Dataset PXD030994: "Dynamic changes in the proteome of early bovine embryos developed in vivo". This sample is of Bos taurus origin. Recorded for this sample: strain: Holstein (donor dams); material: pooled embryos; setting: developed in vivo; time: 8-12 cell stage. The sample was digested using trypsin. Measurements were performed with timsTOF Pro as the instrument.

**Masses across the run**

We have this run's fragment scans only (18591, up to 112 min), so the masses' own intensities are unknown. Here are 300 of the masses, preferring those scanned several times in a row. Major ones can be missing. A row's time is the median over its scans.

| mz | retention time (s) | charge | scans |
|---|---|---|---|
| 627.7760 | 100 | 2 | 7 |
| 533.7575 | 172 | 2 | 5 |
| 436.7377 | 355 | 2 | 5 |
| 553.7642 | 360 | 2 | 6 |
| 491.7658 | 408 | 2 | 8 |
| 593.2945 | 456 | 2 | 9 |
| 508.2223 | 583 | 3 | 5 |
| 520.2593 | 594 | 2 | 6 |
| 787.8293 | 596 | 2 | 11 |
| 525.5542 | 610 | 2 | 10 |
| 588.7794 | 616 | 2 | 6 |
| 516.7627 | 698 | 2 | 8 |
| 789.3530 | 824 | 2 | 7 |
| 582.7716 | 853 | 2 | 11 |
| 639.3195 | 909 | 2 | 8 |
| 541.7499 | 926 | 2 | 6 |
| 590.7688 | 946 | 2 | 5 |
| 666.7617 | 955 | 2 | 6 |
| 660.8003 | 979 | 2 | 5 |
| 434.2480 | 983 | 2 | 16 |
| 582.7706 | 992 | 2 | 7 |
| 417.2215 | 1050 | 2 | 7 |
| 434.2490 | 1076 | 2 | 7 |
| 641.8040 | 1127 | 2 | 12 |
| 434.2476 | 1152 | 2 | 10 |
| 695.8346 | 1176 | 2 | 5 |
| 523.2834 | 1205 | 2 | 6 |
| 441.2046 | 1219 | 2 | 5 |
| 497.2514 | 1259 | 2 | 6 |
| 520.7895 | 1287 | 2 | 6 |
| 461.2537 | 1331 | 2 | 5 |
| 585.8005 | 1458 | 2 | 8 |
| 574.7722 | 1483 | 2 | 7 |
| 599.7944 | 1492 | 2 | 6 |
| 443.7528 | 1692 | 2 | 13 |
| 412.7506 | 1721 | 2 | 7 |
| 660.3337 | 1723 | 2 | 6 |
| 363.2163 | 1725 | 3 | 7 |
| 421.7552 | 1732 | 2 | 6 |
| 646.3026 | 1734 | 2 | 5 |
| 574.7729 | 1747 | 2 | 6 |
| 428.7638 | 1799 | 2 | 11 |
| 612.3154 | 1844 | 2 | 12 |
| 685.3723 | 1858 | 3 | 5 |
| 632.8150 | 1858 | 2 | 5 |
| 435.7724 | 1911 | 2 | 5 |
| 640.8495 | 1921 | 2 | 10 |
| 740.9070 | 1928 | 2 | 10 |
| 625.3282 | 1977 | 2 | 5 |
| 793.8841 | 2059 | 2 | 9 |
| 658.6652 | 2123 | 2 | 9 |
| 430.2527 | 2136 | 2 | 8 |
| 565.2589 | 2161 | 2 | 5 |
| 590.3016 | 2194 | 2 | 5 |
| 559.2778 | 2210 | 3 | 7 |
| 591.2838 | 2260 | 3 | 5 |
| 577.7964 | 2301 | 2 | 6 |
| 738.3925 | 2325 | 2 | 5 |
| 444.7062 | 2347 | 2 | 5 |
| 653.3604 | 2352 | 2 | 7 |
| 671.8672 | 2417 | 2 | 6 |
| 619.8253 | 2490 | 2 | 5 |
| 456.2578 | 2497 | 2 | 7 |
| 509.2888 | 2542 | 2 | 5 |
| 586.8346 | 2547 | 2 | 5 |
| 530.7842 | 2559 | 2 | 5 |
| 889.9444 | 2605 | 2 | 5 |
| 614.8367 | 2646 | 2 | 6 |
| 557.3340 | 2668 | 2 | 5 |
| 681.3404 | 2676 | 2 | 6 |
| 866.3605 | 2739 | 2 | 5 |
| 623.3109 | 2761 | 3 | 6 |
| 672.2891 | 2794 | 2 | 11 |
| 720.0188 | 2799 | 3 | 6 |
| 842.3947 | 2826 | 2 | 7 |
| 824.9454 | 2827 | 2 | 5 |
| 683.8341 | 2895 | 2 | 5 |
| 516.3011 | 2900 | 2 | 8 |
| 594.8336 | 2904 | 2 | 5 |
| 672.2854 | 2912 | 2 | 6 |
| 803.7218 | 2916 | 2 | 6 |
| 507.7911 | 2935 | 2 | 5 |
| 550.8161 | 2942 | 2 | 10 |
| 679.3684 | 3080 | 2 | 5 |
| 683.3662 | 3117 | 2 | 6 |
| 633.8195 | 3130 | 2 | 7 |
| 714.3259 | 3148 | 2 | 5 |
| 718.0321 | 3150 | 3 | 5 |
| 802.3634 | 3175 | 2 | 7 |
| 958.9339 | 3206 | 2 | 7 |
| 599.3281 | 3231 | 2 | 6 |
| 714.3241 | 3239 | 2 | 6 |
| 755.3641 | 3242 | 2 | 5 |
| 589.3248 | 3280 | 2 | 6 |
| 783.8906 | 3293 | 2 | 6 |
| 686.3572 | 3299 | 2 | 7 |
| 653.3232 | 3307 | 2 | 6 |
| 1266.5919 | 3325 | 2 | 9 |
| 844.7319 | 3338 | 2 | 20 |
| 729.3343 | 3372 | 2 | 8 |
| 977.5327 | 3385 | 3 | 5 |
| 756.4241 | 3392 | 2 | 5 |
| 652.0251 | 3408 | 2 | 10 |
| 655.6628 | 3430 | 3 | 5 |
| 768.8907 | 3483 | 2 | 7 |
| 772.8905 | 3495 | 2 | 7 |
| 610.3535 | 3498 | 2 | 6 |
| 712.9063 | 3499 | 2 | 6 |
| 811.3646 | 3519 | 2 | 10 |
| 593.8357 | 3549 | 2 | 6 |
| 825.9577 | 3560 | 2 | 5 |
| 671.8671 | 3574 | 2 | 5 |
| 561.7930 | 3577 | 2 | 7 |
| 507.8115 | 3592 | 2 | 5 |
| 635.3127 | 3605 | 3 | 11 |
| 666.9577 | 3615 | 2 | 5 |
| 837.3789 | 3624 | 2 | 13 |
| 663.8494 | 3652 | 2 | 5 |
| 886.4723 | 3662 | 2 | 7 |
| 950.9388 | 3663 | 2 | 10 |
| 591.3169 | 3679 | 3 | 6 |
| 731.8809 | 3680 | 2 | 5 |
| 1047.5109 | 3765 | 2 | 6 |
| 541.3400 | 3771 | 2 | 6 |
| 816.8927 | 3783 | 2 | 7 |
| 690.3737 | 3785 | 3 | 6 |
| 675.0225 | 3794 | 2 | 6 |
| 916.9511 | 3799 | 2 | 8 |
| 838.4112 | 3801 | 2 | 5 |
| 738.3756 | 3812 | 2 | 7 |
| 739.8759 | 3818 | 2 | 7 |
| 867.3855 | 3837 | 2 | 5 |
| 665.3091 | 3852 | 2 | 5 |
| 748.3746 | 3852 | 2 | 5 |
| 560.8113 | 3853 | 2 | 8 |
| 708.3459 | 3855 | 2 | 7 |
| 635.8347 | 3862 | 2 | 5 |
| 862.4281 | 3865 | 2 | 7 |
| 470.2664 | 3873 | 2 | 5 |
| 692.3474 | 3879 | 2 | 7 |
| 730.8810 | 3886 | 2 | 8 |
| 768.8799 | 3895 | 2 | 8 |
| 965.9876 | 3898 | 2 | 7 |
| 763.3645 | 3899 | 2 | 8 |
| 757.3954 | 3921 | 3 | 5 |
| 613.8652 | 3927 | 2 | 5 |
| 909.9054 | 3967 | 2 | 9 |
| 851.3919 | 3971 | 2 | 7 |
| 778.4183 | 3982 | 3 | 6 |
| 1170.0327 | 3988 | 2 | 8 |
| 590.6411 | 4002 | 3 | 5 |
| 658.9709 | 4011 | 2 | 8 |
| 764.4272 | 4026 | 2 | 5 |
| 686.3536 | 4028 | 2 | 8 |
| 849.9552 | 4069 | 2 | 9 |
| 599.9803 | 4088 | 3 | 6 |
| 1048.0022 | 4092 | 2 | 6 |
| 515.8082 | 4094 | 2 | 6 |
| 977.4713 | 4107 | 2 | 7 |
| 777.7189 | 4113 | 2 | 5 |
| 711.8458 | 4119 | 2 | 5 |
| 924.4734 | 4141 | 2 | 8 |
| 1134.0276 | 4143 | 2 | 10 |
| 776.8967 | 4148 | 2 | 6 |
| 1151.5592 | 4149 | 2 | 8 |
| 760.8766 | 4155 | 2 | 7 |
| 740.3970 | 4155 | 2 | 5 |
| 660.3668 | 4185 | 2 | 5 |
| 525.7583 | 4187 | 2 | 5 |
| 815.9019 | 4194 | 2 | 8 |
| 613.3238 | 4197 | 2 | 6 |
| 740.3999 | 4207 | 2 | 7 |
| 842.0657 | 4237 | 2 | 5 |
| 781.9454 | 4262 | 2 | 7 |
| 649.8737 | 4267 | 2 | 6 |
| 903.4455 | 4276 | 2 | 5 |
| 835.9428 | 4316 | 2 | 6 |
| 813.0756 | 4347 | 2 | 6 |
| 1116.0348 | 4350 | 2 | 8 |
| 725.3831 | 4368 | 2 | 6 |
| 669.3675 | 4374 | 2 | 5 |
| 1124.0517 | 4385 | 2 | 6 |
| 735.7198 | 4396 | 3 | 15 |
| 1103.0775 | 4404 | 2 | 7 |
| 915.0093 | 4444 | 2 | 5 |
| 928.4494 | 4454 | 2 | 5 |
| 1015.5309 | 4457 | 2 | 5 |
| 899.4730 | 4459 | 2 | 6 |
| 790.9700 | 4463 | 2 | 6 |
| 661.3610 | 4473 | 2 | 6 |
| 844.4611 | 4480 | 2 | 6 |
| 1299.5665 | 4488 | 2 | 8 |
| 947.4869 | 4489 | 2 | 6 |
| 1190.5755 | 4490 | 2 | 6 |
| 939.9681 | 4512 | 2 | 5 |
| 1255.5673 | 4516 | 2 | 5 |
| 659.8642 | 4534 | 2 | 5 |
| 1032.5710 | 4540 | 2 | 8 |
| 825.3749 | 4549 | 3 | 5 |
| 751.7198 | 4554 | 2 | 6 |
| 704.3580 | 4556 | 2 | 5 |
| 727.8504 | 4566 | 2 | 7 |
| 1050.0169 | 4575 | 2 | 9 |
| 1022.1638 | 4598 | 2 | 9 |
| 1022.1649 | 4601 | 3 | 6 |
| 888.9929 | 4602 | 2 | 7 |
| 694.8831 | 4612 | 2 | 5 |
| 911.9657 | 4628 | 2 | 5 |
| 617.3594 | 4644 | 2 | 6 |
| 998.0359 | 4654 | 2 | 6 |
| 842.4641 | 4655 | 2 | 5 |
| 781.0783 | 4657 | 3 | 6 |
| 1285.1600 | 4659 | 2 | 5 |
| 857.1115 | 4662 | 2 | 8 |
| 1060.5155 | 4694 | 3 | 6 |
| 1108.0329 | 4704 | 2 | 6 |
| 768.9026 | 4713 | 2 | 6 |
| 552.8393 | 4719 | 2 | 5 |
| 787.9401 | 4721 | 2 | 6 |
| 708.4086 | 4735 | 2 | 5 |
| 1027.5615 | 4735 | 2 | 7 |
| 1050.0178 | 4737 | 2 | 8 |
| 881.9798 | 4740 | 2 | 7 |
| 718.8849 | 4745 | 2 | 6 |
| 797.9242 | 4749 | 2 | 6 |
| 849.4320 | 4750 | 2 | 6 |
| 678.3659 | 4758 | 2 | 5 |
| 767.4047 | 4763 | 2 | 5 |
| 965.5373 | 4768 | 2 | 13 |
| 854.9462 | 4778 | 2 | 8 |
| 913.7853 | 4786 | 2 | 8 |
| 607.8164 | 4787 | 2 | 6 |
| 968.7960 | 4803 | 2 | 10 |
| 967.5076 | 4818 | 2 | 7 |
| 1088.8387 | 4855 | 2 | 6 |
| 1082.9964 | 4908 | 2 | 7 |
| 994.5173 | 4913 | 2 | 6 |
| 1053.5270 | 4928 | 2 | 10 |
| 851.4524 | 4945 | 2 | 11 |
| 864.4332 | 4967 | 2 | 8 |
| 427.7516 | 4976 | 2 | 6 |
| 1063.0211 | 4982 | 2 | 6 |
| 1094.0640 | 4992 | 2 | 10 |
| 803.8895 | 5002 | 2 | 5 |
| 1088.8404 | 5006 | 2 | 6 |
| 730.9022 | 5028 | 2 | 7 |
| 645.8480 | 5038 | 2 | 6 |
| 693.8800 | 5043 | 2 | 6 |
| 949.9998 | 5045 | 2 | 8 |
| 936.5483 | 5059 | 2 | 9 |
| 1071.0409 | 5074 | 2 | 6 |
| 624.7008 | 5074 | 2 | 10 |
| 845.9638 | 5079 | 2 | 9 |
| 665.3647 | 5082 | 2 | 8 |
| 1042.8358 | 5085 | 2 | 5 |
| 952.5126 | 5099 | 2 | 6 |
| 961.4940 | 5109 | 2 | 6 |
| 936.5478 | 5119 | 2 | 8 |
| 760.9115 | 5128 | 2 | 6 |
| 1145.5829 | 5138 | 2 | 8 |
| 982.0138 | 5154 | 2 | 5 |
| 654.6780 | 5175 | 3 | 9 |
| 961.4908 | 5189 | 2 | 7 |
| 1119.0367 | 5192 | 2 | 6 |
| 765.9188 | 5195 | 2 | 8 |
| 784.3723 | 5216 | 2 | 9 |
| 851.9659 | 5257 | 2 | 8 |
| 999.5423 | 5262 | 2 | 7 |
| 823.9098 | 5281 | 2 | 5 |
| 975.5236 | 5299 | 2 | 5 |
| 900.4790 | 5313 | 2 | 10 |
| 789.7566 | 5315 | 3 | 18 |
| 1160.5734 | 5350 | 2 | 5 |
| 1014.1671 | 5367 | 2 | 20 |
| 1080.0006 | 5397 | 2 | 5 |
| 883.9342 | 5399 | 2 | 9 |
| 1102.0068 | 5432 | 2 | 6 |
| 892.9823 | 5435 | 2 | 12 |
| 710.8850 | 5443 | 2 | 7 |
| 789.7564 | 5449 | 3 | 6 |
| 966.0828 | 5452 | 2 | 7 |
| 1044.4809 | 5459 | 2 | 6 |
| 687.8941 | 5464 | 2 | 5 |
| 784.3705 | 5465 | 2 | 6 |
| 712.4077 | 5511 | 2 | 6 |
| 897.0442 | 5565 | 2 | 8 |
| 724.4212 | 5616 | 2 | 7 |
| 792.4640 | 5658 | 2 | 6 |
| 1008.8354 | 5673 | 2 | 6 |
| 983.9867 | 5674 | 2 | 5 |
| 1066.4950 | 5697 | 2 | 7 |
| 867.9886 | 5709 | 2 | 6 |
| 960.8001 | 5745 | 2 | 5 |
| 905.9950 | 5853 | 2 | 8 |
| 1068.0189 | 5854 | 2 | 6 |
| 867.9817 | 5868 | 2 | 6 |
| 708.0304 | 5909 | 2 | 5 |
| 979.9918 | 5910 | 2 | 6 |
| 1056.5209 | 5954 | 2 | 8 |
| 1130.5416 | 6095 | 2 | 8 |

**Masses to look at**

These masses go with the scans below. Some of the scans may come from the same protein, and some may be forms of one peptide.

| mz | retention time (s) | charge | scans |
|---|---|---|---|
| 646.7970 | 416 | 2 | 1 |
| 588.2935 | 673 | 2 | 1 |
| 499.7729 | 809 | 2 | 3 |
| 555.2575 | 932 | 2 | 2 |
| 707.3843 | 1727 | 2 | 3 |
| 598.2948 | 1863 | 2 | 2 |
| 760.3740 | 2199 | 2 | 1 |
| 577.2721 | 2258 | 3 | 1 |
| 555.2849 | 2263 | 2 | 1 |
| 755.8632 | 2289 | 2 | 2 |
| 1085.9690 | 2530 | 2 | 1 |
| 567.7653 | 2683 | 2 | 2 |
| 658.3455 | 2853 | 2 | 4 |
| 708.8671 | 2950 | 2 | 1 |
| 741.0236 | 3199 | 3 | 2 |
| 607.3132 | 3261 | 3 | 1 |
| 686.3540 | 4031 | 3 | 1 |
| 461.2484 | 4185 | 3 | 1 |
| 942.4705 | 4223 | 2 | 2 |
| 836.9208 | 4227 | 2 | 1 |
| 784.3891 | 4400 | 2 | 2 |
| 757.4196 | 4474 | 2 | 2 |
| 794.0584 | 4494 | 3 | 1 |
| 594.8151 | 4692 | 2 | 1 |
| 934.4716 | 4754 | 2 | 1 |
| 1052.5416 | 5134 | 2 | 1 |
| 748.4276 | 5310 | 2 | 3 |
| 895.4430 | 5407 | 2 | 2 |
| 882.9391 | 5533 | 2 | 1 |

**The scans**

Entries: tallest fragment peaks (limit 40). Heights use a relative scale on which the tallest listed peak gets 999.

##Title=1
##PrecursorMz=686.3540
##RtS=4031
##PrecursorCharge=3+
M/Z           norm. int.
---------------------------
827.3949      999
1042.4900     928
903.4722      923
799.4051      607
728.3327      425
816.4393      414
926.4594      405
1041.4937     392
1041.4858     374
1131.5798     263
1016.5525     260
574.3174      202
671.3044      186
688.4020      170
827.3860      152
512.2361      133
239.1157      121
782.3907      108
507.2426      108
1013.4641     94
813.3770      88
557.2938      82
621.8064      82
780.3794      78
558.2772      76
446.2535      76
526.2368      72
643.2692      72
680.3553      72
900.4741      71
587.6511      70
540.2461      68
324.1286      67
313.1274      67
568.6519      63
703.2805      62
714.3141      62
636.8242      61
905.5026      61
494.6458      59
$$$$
Fragment matches: [(446.2535, "y(4)"), (574.3174, "y(5) +Q"), (816.4393, "y(7) +EL"), (903.4722, "y(8) +S"), (1016.5525, "y(9) +I"), (1131.5798, "y(10) +D"), (558.2772, "y(16)+++"), (671.3044, "b(6)"), (728.3327, "b(7) +G"), (827.3949, "b(8) +V"), (926.4594, "b(9) +V"), (1041.4937, "b(10) +D"), (557.2938, "y(5)-NH3"), (799.4051, "y(7)-NH3"), (512.2361, "b(10)-H2O++")]
Top candidate: LDRNGDGVVDISELQEGLK
Probability: 99%
Also possible: none close

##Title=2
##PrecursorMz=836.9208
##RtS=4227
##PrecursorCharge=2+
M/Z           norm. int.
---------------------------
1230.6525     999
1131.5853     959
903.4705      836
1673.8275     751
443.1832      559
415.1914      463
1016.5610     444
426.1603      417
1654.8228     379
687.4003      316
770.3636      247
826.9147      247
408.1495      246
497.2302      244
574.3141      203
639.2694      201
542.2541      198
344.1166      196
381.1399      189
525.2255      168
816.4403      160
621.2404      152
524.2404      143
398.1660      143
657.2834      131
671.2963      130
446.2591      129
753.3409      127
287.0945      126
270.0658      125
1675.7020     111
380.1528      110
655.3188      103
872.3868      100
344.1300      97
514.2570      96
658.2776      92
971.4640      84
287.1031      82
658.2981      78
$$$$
Against scan 1, the neutral mass is about 384.21 Da lighter. Shared peaks include scan 1's y(4), y(5), y(7), y(8), y(9) and y(10). Shifted by that mass: scan 1's b(6) to 287.0945 (b(3) here), b(7) to 344.1166 (b(4) here), b(8) to 443.1832 (b(5) here), b(9) to 542.2541 (b(6) here), b(10) to 657.2834 (b(7) here).
Fragment matches: [(446.2591, "y(4)"), (574.3141, "y(5) +Q"), (687.4003, "y(6) +L"), (816.4403, "y(7) +E"), (903.4705, "y(8) +S"), (1016.5610, "y(9) +I"), (1131.5853, "y(10) +D"), (1230.6525, "y(11) +V"), (287.0945, "b(3) +NGD"), (344.1166, "b(4) +G"), (443.1832, "b(5) +V"), (542.2541, "b(6) +V"), (657.2834, "b(7) +D"), (770.3636, "b(8) +I"), (270.0658, "b(3)-NH3"), (426.1603, "b(5)-NH3"), (524.2404, "b(6)-H2O"), (525.2255, "b(6)-NH3"), (639.2694, "b(7)-H2O"), (753.3409, "b(8)-NH3"), (415.1914, "a(5)"), (514.2570, "a(6)")]
Top candidate: NGDGVVDISELQEGLK
Probability: 99%
Also possible: none close

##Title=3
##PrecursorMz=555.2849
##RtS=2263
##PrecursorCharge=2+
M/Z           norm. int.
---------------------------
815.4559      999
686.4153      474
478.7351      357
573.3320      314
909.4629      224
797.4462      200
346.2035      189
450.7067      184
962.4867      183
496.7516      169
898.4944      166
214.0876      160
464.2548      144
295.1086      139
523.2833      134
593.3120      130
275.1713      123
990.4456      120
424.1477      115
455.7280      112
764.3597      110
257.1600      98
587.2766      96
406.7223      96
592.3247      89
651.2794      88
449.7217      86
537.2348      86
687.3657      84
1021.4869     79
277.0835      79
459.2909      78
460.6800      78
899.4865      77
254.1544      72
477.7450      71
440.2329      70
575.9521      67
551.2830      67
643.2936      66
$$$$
Fragment matches: [(275.1713, "y(2) +QK"), (346.2035, "y(3) +A"), (459.2909, "y(4) +L"), (573.3320, "y(5) +N"), (686.4153, "y(6) +L"), (815.4559, "y(7) +E"), (962.4867, "y(8) +M[Oxidation]"), (295.1086, "b(2) +FM[Oxidation]"), (424.1477, "b(3) +E"), (537.2348, "b(4) +L"), (651.2794, "b(5) +N"), (764.3597, "b(6) +L"), (257.1600, "y(2)-H2O"), (797.4462, "y(7)-H2O"), (898.4944, "y(8)-CH4SO"), (587.2766, "b(5)-CH4SO"), (523.2833, "p-CH4SO++"), (277.0835, "int M[Oxidation]E")]
Top candidate: FM[Oxidation]ELNLAQK
Probability: 99%
Also possible: none close

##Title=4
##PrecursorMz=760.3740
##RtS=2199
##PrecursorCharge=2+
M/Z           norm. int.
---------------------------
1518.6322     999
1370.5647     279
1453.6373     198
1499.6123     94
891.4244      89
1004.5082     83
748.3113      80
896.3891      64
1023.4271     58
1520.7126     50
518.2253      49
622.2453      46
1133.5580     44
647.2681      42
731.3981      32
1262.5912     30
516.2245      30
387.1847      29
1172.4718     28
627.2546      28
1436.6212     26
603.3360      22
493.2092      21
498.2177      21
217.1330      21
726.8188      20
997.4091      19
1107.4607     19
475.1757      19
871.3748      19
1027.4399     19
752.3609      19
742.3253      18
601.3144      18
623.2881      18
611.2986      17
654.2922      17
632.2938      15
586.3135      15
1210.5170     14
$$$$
Fragment matches: [(603.3360, "y(5)"), (731.3981, "y(6) +Q"), (891.4244, "y(7) +C[Carbamidomethyl]"), (1004.5082, "y(8) +L"), (1133.5580, "y(9) +E"), (1262.5912, "y(10) +E"), (387.1847, "b(4)"), (516.2245, "b(5) +E"), (586.3135, "y(5)-NH3"), (623.2881, "y(10)-NH3++"), (498.2177, "b(5)-H2O"), (611.2986, "b(6)-H2O")]
Top candidate: GSIEELC[Carbamidomethyl]QNQTIK
Probability: 99%
Also possible: none close

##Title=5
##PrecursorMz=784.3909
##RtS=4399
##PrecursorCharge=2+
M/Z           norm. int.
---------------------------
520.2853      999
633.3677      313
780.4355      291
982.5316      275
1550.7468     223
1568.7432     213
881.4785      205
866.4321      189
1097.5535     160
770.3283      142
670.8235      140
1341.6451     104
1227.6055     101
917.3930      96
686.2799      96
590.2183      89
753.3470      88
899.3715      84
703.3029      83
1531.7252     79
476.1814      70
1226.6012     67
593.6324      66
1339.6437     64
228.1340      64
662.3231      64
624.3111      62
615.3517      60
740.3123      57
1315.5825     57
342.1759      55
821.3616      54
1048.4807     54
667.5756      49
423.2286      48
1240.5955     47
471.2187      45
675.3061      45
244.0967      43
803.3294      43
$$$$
Fragment matches: [(423.2286, "y(3) +FTR"), (520.2853, "y(4) +P"), (633.3677, "y(5) +L"), (780.4355, "y(6) +F"), (881.4785, "y(7) +T"), (982.5316, "y(8) +T"), (1097.5535, "y(9) +D"), (1226.6012, "y(10) +E"), (670.8235, "y(11)++ +N"), (228.1340, "b(2) +NL"), (342.1759, "b(3) +N"), (471.2187, "b(4) +E"), (1048.4807, "b(9)"), (615.3517, "y(5)-H2O"), (770.3283, "b(7)-H2O"), (917.3930, "b(8)-H2O"), (1227.6055, "y(10) M+1")]
Top candidate: NLNEDTTFLPFTR
Probability: 99%
Also possible: none close
Probable second peptide in the scan: NDVM[Oxidation]NLLESAGFSR (2+), giving b(4) 476.1814, b(5) 590.2183, b(6) 703.3029, y(7) 753.3470, y(8) 866.4321, y(11) 1240.5955

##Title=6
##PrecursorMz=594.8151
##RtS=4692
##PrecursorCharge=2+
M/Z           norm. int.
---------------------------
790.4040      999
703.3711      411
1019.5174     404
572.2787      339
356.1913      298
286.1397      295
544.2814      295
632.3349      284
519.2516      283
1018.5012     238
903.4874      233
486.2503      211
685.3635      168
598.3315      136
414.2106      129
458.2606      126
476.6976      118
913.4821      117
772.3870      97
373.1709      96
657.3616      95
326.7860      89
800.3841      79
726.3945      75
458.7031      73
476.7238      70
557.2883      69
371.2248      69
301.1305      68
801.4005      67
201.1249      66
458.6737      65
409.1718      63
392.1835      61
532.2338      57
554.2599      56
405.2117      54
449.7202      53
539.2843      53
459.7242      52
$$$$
Fragment matches: [(356.1913, "y(3) +HLS"), (519.2516, "y(4) +Y"), (632.3349, "y(5) +L"), (703.3711, "y(6) +A"), (790.4040, "y(7) +S"), (903.4874, "y(8) +I"), (1018.5012, "y(9) +D"), (286.1397, "b(3) +GID"), (486.2503, "b(5) +IS"), (557.2883, "b(6) +A"), (201.1249, "y(2)-H2O"), (685.3635, "y(6)-H2O"), (772.3870, "y(7)-H2O"), (539.2843, "b(6)-H2O"), (458.2606, "a(5)"), (414.2106, "int LYH")]
Top candidate: GIDISALYHLS
Probability: 99%
Also possible: none close

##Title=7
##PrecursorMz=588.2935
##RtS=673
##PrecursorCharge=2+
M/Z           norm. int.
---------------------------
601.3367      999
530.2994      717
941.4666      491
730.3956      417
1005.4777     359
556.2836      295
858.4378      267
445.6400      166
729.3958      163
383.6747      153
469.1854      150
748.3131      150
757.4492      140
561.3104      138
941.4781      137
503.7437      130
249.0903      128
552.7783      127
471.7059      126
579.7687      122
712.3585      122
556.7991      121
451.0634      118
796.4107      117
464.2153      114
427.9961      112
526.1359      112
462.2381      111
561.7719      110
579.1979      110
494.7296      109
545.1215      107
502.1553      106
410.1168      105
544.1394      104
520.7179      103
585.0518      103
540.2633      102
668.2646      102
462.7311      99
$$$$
Fragment matches: [(530.2994, "y(4)"), (601.3367, "y(5) +A"), (729.3958, "y(6) +Q"), (858.4378, "y(7) +E"), (1005.4777, "y(8) +M[Oxidation]"), (552.7783, "y(9)++ +V"), (712.3585, "y(6)-NH3"), (941.4781, "y(8)-CH4SO"), (494.7296, "y(8)-NH3++"), (579.7687, "p-NH3++")]
Top candidate: AVM[Oxidation]EQANLQR
Probability: 99%
Also possible: none close

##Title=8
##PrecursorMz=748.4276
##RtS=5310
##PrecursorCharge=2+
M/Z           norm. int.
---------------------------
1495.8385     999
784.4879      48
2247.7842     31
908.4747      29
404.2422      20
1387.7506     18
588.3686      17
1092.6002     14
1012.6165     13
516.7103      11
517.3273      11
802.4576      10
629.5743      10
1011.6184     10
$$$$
Fragment matches: [(588.3686, "y(5)"), (784.4879, "y(7) +PV"), (1011.6184, "y(9) +NL"), (1012.6165, "y(9) M+1")]
Top candidate: GQWINLPVLNLTK
Probability: 90%
Also possible: none close

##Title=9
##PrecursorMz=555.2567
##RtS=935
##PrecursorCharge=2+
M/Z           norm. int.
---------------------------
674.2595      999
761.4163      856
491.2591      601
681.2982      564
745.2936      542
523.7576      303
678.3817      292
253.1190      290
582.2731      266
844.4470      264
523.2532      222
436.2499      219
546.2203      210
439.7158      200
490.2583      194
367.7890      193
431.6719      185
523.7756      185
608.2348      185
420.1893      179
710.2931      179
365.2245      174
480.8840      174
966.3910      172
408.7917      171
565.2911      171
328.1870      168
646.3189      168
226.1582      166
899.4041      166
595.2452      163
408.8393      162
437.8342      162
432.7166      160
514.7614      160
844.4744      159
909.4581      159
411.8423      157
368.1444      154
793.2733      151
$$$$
Fragment matches: [(365.2245, "y(3) +FAK"), (436.2499, "y(4) +A"), (565.2911, "y(5) +E"), (678.3817, "y(6) +L"), (674.2595, "b(5)"), (745.2936, "b(6) +A"), (761.4163, "y(7)-CH4SO"), (681.2982, "b(6)-CH4SO"), (899.4041, "b(8)-CH4SO"), (523.2532, "p-CH4SO++")]
Top candidate: HM[Oxidation]M[Oxidation]LEAFAK
Probability: 99%
Also possible: none close

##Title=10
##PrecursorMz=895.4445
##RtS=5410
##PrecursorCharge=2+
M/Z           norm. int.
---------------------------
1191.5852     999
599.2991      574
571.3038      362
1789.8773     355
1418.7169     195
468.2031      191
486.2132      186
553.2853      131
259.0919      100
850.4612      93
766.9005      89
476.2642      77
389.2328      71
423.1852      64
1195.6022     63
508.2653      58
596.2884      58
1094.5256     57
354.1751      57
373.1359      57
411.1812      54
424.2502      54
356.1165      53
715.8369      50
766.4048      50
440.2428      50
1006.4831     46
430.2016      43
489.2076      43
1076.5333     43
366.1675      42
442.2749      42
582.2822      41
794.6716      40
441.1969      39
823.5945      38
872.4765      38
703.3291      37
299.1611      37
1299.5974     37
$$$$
Fragment matches: [(389.2328, "y(3) +LEK"), (476.2642, "y(4) +S"), (850.4612, "y(7) +FLN"), (1094.5256, "y(9) +ED"), (1191.5852, "y(10) +P"), (596.2884, "y(10)++"), (1418.7169, "y(13) +GGL"), (766.4048, "y(14)++ +L"), (259.0919, "b(2) +EE"), (486.2132, "b(5) +LGG"), (599.2991, "b(6) +L"), (1076.5333, "y(9)-H2O"), (411.1812, "b(4)-H2O"), (468.2031, "b(5)-H2O"), (571.3038, "a(6)"), (1789.8773, "p"), (766.9005, "y(14)++ M+1")]
Top candidate: EELGGLPEDFLNSLEK
Probability: 99%
Also possible: none close

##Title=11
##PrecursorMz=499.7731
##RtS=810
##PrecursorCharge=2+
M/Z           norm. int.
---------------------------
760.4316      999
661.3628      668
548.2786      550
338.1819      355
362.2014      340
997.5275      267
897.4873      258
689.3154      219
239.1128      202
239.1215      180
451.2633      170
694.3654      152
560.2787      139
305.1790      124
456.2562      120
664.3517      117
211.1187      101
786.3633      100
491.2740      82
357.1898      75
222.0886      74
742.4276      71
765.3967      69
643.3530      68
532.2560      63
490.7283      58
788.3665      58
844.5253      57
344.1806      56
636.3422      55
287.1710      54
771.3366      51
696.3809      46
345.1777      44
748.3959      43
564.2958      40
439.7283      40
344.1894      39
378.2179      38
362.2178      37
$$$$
Fragment matches: [(305.1790, "y(3) +ASK"), (362.2014, "y(4) +G"), (548.2786, "y(5) +W"), (661.3628, "y(6) +I"), (760.4316, "y(7) +V"), (897.4873, "y(8) +H"), (239.1128, "b(2) +TH"), (338.1819, "b(3) +V"), (451.2633, "b(4) +I"), (694.3654, "b(6) +WG"), (765.3967, "b(7) +A"), (287.1710, "y(3)-H2O"), (344.1894, "y(4)-H2O"), (345.1777, "y(4)-NH3"), (643.3530, "y(6)-H2O"), (742.4276, "y(7)-H2O"), (211.1187, "a(2)"), (357.1898, "int IWG"), (456.2562, "int VIWG")]
Top candidate: THVIWGASK
Probability: 99%
Also possible: none close

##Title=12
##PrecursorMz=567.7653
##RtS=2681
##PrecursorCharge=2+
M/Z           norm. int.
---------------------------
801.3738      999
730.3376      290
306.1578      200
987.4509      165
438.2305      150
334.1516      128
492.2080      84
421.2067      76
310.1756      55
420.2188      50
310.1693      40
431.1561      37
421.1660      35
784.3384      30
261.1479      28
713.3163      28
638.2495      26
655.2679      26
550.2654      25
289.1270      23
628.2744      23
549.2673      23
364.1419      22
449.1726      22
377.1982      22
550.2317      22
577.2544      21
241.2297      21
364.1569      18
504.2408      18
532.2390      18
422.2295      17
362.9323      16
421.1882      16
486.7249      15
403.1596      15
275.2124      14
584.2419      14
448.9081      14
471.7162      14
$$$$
Fragment matches: [(310.1756, "y(2) +YK"), (438.2305, "y(3) +Q"), (730.3376, "y(5) +YE"), (801.3738, "y(6) +A"), (987.4509, "y(7) +W"), (334.1516, "b(2) +FW"), (420.2188, "y(3)-H2O"), (421.2067, "y(3)-NH3"), (549.2673, "y(4)-H2O"), (713.3163, "y(5)-NH3"), (784.3384, "y(6)-NH3"), (306.1578, "a(2)"), (377.1982, "a(3)"), (403.1596, "int YEQ-H2O"), (421.1660, "int YEQ"), (421.1882, "int WAY"), (492.2080, "int AYEQ")]
Top candidate: FWAYEQYK
Probability: 99%
Also possible: none close

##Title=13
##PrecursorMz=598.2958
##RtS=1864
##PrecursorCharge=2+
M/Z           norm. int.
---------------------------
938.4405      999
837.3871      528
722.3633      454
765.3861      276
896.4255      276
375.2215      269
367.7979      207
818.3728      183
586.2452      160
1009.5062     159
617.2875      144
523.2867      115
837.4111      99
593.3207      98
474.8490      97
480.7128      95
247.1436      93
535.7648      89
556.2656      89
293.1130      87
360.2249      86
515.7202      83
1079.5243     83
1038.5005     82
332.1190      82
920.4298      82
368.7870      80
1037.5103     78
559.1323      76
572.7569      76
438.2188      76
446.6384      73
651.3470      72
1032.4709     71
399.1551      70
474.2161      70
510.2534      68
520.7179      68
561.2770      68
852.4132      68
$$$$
Fragment matches: [(375.2215, "y(3) +VEK"), (593.3207, "y(5) +AF"), (722.3633, "y(6) +E"), (837.3871, "y(7) +D"), (938.4405, "y(8) +T"), (1037.5103, "y(9) +V"), (474.2161, "b(5)"), (920.4298, "b(9)"), (510.2534, "y(9)-H2O++"), (247.1436, "int FV")]
Top candidate: GTVTDEAFVEK
Probability: 99%
Also possible: none close

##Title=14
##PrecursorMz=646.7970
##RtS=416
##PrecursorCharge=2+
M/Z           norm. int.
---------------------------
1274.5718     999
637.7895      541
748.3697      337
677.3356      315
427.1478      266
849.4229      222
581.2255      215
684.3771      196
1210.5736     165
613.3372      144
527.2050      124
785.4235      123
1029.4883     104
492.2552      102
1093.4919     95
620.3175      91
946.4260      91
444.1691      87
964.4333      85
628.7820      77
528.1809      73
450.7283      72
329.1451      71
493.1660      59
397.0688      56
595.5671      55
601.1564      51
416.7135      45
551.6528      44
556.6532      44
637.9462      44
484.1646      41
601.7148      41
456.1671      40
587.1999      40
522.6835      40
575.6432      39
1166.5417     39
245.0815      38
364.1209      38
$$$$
Fragment matches: [(492.2552, "y(4)"), (620.3175, "y(5) +Q"), (677.3356, "y(6) +G"), (748.3697, "y(7) +A"), (849.4229, "y(8) +T"), (964.4333, "y(9) +D"), (1093.4919, "y(10) +E"), (329.1451, "b(3) +QAE"), (444.1691, "b(4) +D"), (613.3372, "y(6)-CH4SO"), (684.3771, "y(7)-CH4SO"), (785.4235, "y(8)-CH4SO"), (946.4260, "y(9)-H2O"), (1029.4883, "y(10)-CH4SO"), (427.1478, "b(4)-NH3"), (527.2050, "b(5)-H2O"), (528.1809, "b(5)-NH3"), (637.7895, "p-H2O++")]
Top candidate: QAEDTAGQM[Oxidation]AVR
Probability: 99%
Also possible: none close

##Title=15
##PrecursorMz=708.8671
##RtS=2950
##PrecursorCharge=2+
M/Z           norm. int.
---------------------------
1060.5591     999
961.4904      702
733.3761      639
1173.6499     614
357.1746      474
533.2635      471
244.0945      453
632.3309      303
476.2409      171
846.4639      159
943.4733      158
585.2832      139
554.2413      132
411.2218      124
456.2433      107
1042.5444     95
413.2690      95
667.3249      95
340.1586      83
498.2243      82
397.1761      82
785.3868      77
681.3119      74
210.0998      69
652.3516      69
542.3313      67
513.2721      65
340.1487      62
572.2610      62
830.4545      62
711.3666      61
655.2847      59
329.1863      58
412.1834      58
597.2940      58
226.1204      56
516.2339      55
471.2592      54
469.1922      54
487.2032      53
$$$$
Fragment matches: [(476.2409, "y(4)"), (533.2635, "y(5) +G"), (632.3309, "y(6) +V"), (733.3761, "y(7) +T"), (846.4639, "y(8) +L"), (961.4904, "y(9) +D"), (1060.5591, "y(10) +V"), (1173.6499, "y(11) +I"), (244.0945, "b(2) +DQ"), (357.1746, "b(3) +I"), (456.2433, "b(4) +V"), (516.2339, "y(5)-NH3"), (943.4733, "y(9)-H2O"), (1042.5444, "y(10)-H2O"), (340.1487, "b(3)-NH3"), (554.2413, "b(5)-NH3"), (667.3249, "b(6)-NH3"), (329.1863, "a(3)")]
Top candidate: DQIVDLTVGNNKT
Probability: 99%
Also possible: none close

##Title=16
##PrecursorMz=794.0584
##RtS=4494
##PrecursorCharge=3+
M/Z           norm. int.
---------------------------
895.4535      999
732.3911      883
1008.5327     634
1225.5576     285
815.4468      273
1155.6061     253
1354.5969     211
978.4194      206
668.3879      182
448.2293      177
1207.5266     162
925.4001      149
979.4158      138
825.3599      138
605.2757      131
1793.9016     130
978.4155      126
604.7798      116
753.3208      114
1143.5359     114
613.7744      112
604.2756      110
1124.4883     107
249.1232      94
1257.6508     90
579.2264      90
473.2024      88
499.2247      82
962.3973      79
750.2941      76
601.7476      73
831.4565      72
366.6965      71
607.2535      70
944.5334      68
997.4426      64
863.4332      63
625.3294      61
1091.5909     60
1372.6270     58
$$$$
Fragment matches: [(732.3911, "y(6)"), (366.6965, "y(6)++"), (895.4535, "y(7) +Y"), (448.2293, "y(7)++"), (1008.5327, "y(8) +I"), (1155.6061, "y(9) +F"), (753.3208, "b(8)"), (925.4001, "b(10) +AT"), (1124.4883, "b(12) +AQ"), (1225.5576, "b(13) +T"), (1372.6270, "b(14) +F"), (831.4565, "y(7)-CH4SO"), (944.5334, "y(8)-CH4SO"), (607.2535, "b(6)-H2O"), (978.4194, "b(11)-H2O"), (1207.5266, "b(13)-H2O"), (1354.5969, "b(14)-H2O"), (249.1232, "int TF"), (473.2024, "int PM[Oxidation]EV"), (979.4158, "b(11)-H2O M+1")]
Top candidate: FVSGSM[Oxidation]AGATAQTFIYPM[Oxidation]EVLK
Probability: 90%
Also possible: none close

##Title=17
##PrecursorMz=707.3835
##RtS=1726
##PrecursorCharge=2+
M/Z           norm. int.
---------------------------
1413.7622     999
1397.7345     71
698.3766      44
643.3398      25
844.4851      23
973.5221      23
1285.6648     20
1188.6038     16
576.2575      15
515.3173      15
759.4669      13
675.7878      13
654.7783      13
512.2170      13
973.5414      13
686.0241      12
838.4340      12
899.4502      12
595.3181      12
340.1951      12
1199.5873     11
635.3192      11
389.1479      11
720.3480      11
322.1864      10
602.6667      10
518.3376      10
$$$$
Fragment matches: [(515.3173, "y(4)"), (844.4851, "y(7) +SLE"), (973.5221, "y(8) +E"), (1188.6038, "y(10) +NT"), (1285.6648, "y(11) +P"), (643.3398, "y(11)++"), (340.1951, "b(3) +KPN"), (899.4502, "b(8)"), (322.1864, "b(3)-H2O"), (698.3766, "p-H2O++"), (1413.7622, "p")]
Top candidate: KPNTESLELQVR
Probability: 90%
Also possible: none close

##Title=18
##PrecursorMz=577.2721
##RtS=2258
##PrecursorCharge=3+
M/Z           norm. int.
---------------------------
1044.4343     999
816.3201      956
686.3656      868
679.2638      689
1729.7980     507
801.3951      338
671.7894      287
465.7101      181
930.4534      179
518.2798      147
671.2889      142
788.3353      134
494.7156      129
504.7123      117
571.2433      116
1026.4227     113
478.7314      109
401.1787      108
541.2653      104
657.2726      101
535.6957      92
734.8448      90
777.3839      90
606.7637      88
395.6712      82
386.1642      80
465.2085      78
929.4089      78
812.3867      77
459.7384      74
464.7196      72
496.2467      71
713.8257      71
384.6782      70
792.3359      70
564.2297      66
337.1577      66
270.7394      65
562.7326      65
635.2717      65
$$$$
Fragment matches: [(518.2798, "y(4)"), (686.3656, "y(6) +PA"), (801.3951, "y(7) +D"), (401.1787, "b(3) +DER"), (679.2638, "b(5) +YD"), (816.3201, "b(6) +H"), (929.4089, "b(7) +L"), (465.2085, "b(7)++"), (1044.4343, "b(8) +D"), (571.2433, "b(9)++ +P"), (606.7637, "b(10)++ +A"), (671.2889, "b(11)++ +E"), (734.8448, "y(12)-NH3++"), (1026.4227, "b(8)-H2O"), (562.7326, "b(9)-NH3++"), (1729.7980, "p")]
Top candidate: DERYDHLDPAEIEK
Probability: 99%
Also possible: none close

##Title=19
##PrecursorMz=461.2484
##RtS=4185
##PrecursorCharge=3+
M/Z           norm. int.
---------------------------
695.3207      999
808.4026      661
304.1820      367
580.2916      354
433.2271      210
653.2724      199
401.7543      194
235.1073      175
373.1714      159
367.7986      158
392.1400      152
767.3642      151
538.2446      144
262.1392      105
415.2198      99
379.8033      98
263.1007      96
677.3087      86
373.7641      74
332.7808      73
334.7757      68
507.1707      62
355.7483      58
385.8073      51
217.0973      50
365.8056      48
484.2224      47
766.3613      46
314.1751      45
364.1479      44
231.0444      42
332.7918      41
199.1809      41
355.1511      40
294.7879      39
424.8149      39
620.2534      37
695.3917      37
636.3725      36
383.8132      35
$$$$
Fragment matches: -
Top candidate: none found

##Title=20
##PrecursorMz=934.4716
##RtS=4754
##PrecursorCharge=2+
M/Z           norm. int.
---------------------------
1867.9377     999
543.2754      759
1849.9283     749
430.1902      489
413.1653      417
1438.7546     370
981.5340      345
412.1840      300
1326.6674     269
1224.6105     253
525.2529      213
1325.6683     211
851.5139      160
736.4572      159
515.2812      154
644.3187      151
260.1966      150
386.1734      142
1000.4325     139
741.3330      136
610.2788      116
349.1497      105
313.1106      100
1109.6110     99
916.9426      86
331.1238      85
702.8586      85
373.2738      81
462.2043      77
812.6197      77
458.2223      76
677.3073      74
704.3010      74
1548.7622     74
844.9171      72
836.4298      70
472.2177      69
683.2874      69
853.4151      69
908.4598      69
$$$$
Fragment matches: [(260.1966, "y(2) +LK"), (373.2738, "y(3) +L"), (736.4572, "y(6) +YSL"), (981.5340, "y(8) +MN"), (1109.6110, "y(9) +Q"), (1224.6105, "y(10) +D"), (1325.6683, "y(11) +T"), (1438.7546, "y(12) +I"), (331.1238, "b(3) +QDS"), (430.1902, "b(4) +V"), (543.2754, "b(5) +I"), (644.3187, "b(6) +T"), (313.1106, "b(3)-H2O"), (412.1840, "b(4)-H2O"), (413.1653, "b(4)-NH3"), (741.3330, "b(7)-H2O"), (1000.4325, "b(9)-H2O"), (515.2812, "a(5)"), (1867.9377, "p"), (458.2223, "int ITDQ"), (1326.6674, "y(11) M+1")]
Top candidate: QDSVITDQMNYSLLLK
Probability: 99%
Also possible: none close

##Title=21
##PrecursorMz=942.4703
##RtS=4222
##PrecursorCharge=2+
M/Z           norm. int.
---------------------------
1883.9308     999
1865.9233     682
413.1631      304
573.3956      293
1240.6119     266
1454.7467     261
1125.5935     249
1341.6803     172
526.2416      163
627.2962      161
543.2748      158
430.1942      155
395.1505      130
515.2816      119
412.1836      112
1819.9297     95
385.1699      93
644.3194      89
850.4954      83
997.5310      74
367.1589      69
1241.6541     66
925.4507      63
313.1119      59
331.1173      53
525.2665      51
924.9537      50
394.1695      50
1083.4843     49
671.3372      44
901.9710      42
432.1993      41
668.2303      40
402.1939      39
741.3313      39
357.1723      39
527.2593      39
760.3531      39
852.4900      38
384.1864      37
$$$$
Against scan 20, this peptide measures about 16.00 Da heavier. Shared peaks include scan 20's b(4), b(5) and b(6). Moved by the same mass: scan 20's y(8) to 997.5310, y(9) to 1125.5935, y(10) to 1240.6119, y(11) to 1341.6803, y(12) to 1454.7467.
Fragment matches: [(573.3956, "y(5)"), (850.4954, "y(7) +NY"), (997.5310, "y(8) +M[Oxidation]"), (1125.5935, "y(9) +Q"), (1240.6119, "y(10) +D"), (1341.6803, "y(11) +T"), (671.3372, "y(11)++"), (1454.7467, "y(12) +I"), (430.1942, "b(4)"), (543.2748, "b(5) +I"), (644.3194, "b(6) +T"), (313.1119, "b(3)-H2O"), (412.1836, "b(4)-H2O"), (413.1631, "b(4)-NH3"), (525.2665, "b(5)-H2O"), (526.2416, "b(5)-NH3"), (627.2962, "b(6)-NH3"), (741.3313, "b(7)-H2O"), (402.1939, "a(4)"), (515.2816, "a(5)"), (1883.9308, "p")]
Top candidate: QDSVITDQM[Oxidation]NYSLLLK
Probability: 90%
Also possible: none close

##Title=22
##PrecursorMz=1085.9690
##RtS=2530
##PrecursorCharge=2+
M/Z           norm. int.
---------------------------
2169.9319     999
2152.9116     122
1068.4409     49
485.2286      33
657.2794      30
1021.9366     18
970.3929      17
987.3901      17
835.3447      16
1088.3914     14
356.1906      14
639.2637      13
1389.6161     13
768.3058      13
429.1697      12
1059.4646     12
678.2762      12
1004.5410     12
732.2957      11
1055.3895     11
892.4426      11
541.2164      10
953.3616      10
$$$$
Fragment matches: [(1021.9366, "y(18)++"), (356.1906, "b(3) +QNI"), (485.2286, "b(4) +E"), (657.2794, "b(6) +GD"), (987.3901, "b(9) +QSD"), (970.3929, "y(8)-H2O"), (835.3447, "y(15)-NH3++"), (639.2637, "b(6)-H2O"), (768.3058, "b(7)-NH3"), (1068.4409, "b(10)-H2O")]
Top candidate: QNIEGDQSDVPM[Oxidation]ETETSFK
Probability: 90%
Also possible: none close

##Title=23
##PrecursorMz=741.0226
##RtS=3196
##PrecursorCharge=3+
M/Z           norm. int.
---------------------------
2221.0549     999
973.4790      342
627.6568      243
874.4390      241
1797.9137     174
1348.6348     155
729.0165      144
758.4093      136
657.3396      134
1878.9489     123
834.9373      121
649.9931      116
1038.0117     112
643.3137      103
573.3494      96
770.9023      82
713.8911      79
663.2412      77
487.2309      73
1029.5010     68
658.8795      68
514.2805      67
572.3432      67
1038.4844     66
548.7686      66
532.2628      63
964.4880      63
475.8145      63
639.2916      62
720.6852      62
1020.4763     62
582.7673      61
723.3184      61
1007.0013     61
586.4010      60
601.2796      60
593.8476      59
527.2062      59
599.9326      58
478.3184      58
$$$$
Fragment matches: [(572.3432, "y(5)"), (758.4093, "y(7) +AD"), (657.3396, "y(12)++"), (713.8911, "y(13)++ +L"), (770.9023, "y(14)++ +N"), (834.9373, "y(15)++ +Q"), (1797.9137, "y(16) +E"), (1348.6348, "b(11)"), (663.2412, "b(5)-H2O"), (723.3184, "b(12)-H2O++"), (2221.0549, "p")]
Top candidate: FEM[Oxidation]EQNLRQGVDADINGLR
Probability: 90%
Also possible: none close

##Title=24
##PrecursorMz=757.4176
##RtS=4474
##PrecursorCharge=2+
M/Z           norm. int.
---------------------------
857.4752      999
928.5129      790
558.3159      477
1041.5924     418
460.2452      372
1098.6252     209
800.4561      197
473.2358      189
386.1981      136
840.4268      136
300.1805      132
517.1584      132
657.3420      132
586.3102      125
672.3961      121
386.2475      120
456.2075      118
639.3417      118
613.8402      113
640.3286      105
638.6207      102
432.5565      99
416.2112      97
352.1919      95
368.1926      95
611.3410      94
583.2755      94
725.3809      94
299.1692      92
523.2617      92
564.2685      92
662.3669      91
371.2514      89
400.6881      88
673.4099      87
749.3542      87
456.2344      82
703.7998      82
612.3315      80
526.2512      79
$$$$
Fragment matches: [(460.2452, "y(4)"), (672.3961, "y(6) +IV"), (800.4561, "y(7) +Q"), (857.4752, "y(8) +G"), (928.5129, "y(9) +A"), (1041.5924, "y(10) +L"), (1098.6252, "y(11) +G"), (613.8402, "y(12)++ +Q"), (416.2112, "b(4)"), (473.2358, "b(5) +G"), (586.3102, "b(6) +L"), (657.3420, "b(7) +A"), (386.1981, "y(3)-NH3"), (456.2075, "b(5)-NH3"), (639.3417, "b(7)-H2O"), (640.3286, "b(7)-NH3"), (558.3159, "a(6)"), (299.1692, "int LQG")]
Top candidate: SSLQGLAGQIVGEVR
Probability: 99%
Also possible: none close

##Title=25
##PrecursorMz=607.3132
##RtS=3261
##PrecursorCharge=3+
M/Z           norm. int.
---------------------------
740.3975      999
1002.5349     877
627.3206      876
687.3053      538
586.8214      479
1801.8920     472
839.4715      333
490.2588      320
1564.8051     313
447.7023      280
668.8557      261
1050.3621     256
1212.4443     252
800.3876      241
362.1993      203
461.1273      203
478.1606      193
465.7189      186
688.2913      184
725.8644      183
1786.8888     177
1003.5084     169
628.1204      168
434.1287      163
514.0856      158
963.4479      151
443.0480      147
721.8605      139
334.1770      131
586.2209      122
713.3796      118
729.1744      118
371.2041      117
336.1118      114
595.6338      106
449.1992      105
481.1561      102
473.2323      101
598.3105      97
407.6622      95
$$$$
Fragment matches: [(362.1993, "y(4)"), (490.2588, "y(5) +Q"), (627.3206, "y(6) +H"), (740.3975, "y(7) +I"), (839.4715, "y(8) +V"), (1002.5349, "y(9) +Y"), (586.8214, "y(11)++ +GI"), (725.8644, "y(13)++ +DY"), (473.2323, "y(5)-NH3"), (687.3053, "b(6)-H2O"), (688.2913, "b(6)-NH3"), (800.3876, "b(7)-H2O"), (963.4479, "b(8)-H2O"), (334.1770, "int YGI"), (449.1992, "int LDYG")]
Top candidate: QQLDYGIYVIHQAGSK
Probability: 99%
Also possible: none close

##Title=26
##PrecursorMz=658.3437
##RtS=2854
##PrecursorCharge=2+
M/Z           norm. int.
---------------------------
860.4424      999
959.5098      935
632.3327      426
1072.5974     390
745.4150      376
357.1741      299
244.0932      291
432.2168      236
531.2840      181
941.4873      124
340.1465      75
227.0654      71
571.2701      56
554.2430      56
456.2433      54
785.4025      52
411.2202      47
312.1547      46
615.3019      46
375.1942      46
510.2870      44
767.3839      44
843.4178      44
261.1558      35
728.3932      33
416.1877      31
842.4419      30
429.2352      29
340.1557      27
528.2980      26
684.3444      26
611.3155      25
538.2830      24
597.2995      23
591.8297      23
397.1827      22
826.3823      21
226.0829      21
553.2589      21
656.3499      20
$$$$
Relative to scan 15, the neutral mass is about 101.05 Da lighter. The peaks in common include scan 15's b(2), b(3) and b(4). Moved by the same mass: that scan's y(4) to 375.1942 (y(3) here), y(5) to 432.2168 (y(4) here), y(6) to 531.2840 (y(5) here), y(7) to 632.3327 (y(6) here), y(8) to 745.4150 (y(7) here).
Fragment matches: [(261.1558, "y(2) +NK"), (375.1942, "y(3) +N"), (432.2168, "y(4) +G"), (531.2840, "y(5) +V"), (632.3327, "y(6) +T"), (745.4150, "y(7) +L"), (860.4424, "y(8) +D"), (959.5098, "y(9) +V"), (1072.5974, "y(10) +I"), (244.0932, "b(2) +DQ"), (357.1741, "b(3) +I"), (456.2433, "b(4) +V"), (571.2701, "b(5) +D"), (684.3444, "b(6) +L"), (785.4025, "b(7) +T"), (941.4873, "b(9) +VG"), (615.3019, "y(6)-NH3"), (728.3932, "y(7)-NH3"), (842.4419, "y(8)-H2O"), (843.4178, "y(8)-NH3"), (591.8297, "y(11)-H2O++"), (226.0829, "b(2)-H2O"), (227.0654, "b(2)-NH3"), (340.1465, "b(3)-NH3"), (553.2589, "b(5)-H2O"), (554.2430, "b(5)-NH3"), (767.3839, "b(7)-H2O"), (429.2352, "int VDLT")]
Top candidate: DQIVDLTVGNNK
Probability: 99%
Also possible: none close

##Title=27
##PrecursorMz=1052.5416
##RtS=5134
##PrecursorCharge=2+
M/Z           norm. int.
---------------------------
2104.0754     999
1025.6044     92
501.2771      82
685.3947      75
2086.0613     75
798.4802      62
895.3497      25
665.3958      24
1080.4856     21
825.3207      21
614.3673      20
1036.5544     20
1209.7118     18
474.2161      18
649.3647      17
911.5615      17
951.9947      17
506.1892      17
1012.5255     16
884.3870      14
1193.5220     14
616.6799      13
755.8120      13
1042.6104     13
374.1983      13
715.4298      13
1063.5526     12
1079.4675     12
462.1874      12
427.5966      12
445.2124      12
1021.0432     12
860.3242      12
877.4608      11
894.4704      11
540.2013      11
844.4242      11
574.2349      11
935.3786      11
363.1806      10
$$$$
Fragment matches: [(501.2771, "y(5)"), (614.3673, "y(6) +L"), (685.3947, "y(7) +A"), (798.4802, "y(8) +L"), (911.5615, "y(9) +I"), (1025.6044, "y(10) +N"), (1209.7118, "y(12) +AL"), (895.3497, "b(10)"), (1079.4675, "b(12) +AL"), (1193.5220, "b(13) +N"), (2104.0754, "p")]
Top candidate: GFGGAM[Oxidation]TDAAALNILALSPAAR
Probability: 90%
Also possible: none close

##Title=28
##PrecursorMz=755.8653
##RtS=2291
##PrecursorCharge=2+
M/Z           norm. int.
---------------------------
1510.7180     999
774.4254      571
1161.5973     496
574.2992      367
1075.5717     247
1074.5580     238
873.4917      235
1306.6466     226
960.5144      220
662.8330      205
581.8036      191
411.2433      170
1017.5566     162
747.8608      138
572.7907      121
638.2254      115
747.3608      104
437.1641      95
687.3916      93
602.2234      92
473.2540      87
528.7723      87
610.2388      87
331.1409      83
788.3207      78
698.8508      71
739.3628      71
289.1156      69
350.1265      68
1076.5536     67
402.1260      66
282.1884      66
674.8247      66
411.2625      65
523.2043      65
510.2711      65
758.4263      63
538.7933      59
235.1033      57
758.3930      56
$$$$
Fragment matches: [(411.2433, "y(3) +HVR"), (574.2992, "y(4) +Y"), (687.3916, "y(5) +L"), (774.4254, "y(6) +S"), (873.4917, "y(7) +V"), (960.5144, "y(8) +S"), (1017.5566, "y(9) +G"), (1074.5580, "y(10) +G"), (1161.5973, "y(11) +S"), (662.8330, "y(12)++ +Y"), (437.1641, "b(4)"), (528.7723, "y(10)-H2O++"), (572.7907, "y(11)-NH3++"), (1306.6466, "y(12)-H2O"), (747.3608, "p-NH3++"), (1510.7180, "p"), (289.1156, "int SGGS"), (747.8608, "p-NH3++ M+1")]
Top candidate: DAYSGGSVSLYHVR
Probability: 99%
Also possible: none close

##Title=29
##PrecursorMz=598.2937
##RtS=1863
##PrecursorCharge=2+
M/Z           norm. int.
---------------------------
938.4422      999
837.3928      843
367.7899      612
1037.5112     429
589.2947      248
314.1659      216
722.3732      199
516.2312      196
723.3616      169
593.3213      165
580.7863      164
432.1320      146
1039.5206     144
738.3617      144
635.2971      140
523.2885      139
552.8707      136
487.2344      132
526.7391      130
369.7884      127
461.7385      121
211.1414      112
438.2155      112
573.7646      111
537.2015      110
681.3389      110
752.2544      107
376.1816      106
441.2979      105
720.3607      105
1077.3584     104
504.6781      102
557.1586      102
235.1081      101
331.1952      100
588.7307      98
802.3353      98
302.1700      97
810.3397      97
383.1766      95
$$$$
Same precursor as scan 13 and at about the same time. The peaks in common include that scan's y(5), y(6), y(7), y(8) and y(9).
Fragment matches: [(593.3213, "y(5)"), (722.3732, "y(6) +E"), (837.3928, "y(7) +D"), (938.4422, "y(8) +T"), (1037.5112, "y(9) +V"), (589.2947, "p-H2O++"), (302.1700, "int TVT")]
Top candidate: GTVTDEAFVEK
Probability: 99%
Also possible: none close

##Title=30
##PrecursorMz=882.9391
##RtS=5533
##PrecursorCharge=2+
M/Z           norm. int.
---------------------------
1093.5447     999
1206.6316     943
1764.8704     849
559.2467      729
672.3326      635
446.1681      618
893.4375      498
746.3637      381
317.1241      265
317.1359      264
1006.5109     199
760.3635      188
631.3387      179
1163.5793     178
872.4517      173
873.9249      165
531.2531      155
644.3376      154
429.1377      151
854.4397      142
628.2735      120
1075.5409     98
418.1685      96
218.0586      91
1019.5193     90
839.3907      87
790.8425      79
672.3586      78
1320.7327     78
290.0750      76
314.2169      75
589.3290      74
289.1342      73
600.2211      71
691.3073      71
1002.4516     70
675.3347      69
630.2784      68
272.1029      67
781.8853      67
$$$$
Fragment matches: [(631.3387, "y(6)"), (746.3637, "y(7) +D"), (893.4375, "y(8) +F"), (1006.5109, "y(9) +L"), (1093.5447, "y(10) +S"), (1206.6316, "y(11) +L"), (218.0586, "b(2) +C[Carbamidomethyl]G"), (317.1241, "b(3) +V"), (446.1681, "b(4) +E"), (559.2467, "b(5) +I"), (672.3326, "b(6) +L"), (872.4517, "b(8) +SL"), (1019.5193, "b(9) +F"), (1075.5409, "y(10)-H2O"), (854.4397, "b(8)-H2O"), (289.1342, "a(3)"), (531.2531, "a(5)"), (644.3376, "a(6)"), (1764.8704, "p")]
Top candidate: C[Carbamidomethyl]GVEILSLFDAENLGK
Probability: 99%
Also possible: none close

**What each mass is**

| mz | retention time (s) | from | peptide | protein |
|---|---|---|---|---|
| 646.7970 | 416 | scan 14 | QAEDTAGQM[Oxidation]AVR | IGSF3 |
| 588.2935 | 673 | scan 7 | AVM[Oxidation]EQANLQR | HSPA4L |
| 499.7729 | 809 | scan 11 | THVIWGASK | ACCSL |
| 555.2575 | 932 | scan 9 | HM[Oxidation]M[Oxidation]LEAFAK | CROT |
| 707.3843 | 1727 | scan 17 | KPNTESLELQVR | ESYT1 |
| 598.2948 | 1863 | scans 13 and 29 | GTVTDEAFVEK | B4GALT4 |
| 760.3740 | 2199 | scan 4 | GSIEELC[Carbamidomethyl]QNQTIK | ACSL5 |
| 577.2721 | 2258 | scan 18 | DERYDHLDPAEIEK | HSPA4L |
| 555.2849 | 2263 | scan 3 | FM[Oxidation]ELNLAQK | VBP1 |
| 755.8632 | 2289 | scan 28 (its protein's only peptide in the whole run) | DAYSGGSVSLYHVR | PSMB5 (rests on one peptide) |
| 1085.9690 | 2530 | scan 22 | QNIEGDQSDVPM[Oxidation]ETETSFK | HSPA4L |
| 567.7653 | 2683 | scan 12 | FWAYEQYK | SLC25A24 |
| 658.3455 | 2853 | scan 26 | DQIVDLTVGNNK | KRT9 of Homo sapiens (or a close relative), a contaminant |
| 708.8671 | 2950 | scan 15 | DQIVDLTVGNNKT | KRT9 of Homo sapiens (or a close relative), a contaminant |
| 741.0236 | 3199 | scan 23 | FEM[Oxidation]EQNLRQGVDADINGLR | KRT9 of Homo sapiens (or a close relative), a contaminant |
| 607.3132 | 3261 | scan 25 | QQLDYGIYVIHQAGSK | B4GALT4 |
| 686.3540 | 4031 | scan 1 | LDRNGDGVVDISELQEGLK | SLC25A24 |
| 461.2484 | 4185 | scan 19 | unlabelled | - |
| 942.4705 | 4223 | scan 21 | QDSVITDQM[Oxidation]NYSLLLK | GCLC |
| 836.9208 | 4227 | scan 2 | NGDGVVDISELQEGLK | SLC25A24 |
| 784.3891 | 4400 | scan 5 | NLNEDTTFLPFTR | THOP1 |
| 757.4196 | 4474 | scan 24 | SSLQGLAGQIVGEVR | RMDN3 |
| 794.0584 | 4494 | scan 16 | FVSGSM[Oxidation]AGATAQTFIYPM[Oxidation]EVLK | SLC25A24 |
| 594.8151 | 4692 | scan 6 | GIDISALYHLS | ACCSL |
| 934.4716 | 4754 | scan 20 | QDSVITDQMNYSLLLK | GCLC |
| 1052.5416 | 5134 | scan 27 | GFGGAM[Oxidation]TDAAALNILALSPAAR | GBA1 |
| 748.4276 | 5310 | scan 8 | GQWINLPVLNLTK | AAAS |
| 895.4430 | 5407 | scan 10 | EELGGLPEDFLNSLEK | THOP1 |
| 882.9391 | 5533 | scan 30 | C[Carbamidomethyl]GVEILSLFDAENLGK | ACSL5 |

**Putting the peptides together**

- Scans 1, 2, 12 and 16: 4 peptides of Mitochondrial adenyl nucleotide antiporter SLC25A24 (SLC25A24, A5PJZ1). These scans cover residues 31-49, 269-276 and 292-313 of its 477 residues.
- Scans 4 and 30: 2 peptides of Long-chain-fatty-acid--CoA ligase (ACSL5, A0AAA9U1A1). These scans cover residues 259-274 and 637-649 of its 716 residues.
- Scans 5 and 10: 2 peptides of Thimet oligopeptidase (THOP1, Q1JPJ8). These scans cover residues 181-209 of its 687 residues.
- Scans 6 and 11: 2 peptides of 1-aminocyclopropane-1-carboxylate synthase homolog (inactive) like (ACCSL, A0AAA9T1J8). These scans cover residues 276-286 and 524-532 of its 723 residues.
- Scans 7, 18 and 22: 3 peptides of Heat shock 70 kDa protein 4L (HSPA4L, A0A3Q1M7L5). These scans cover residues 506-515, 684-702 and 907-920 of its 1023 residues.
- Scans 13, 25 and 29: 2 peptides of Beta-1,4-galactosyltransferase (B4GALT4, F6RH18). These scans cover residues 61-71 and 151-166 of its 344 residues.
- Scans 15, 23 and 26: 3 peptides of Keratin, type I cytoskeletal 9 (KRT9, P35527, Homo sapiens), a common contaminant. These scans cover residues 213-225 and 243-261 of its 623 residues.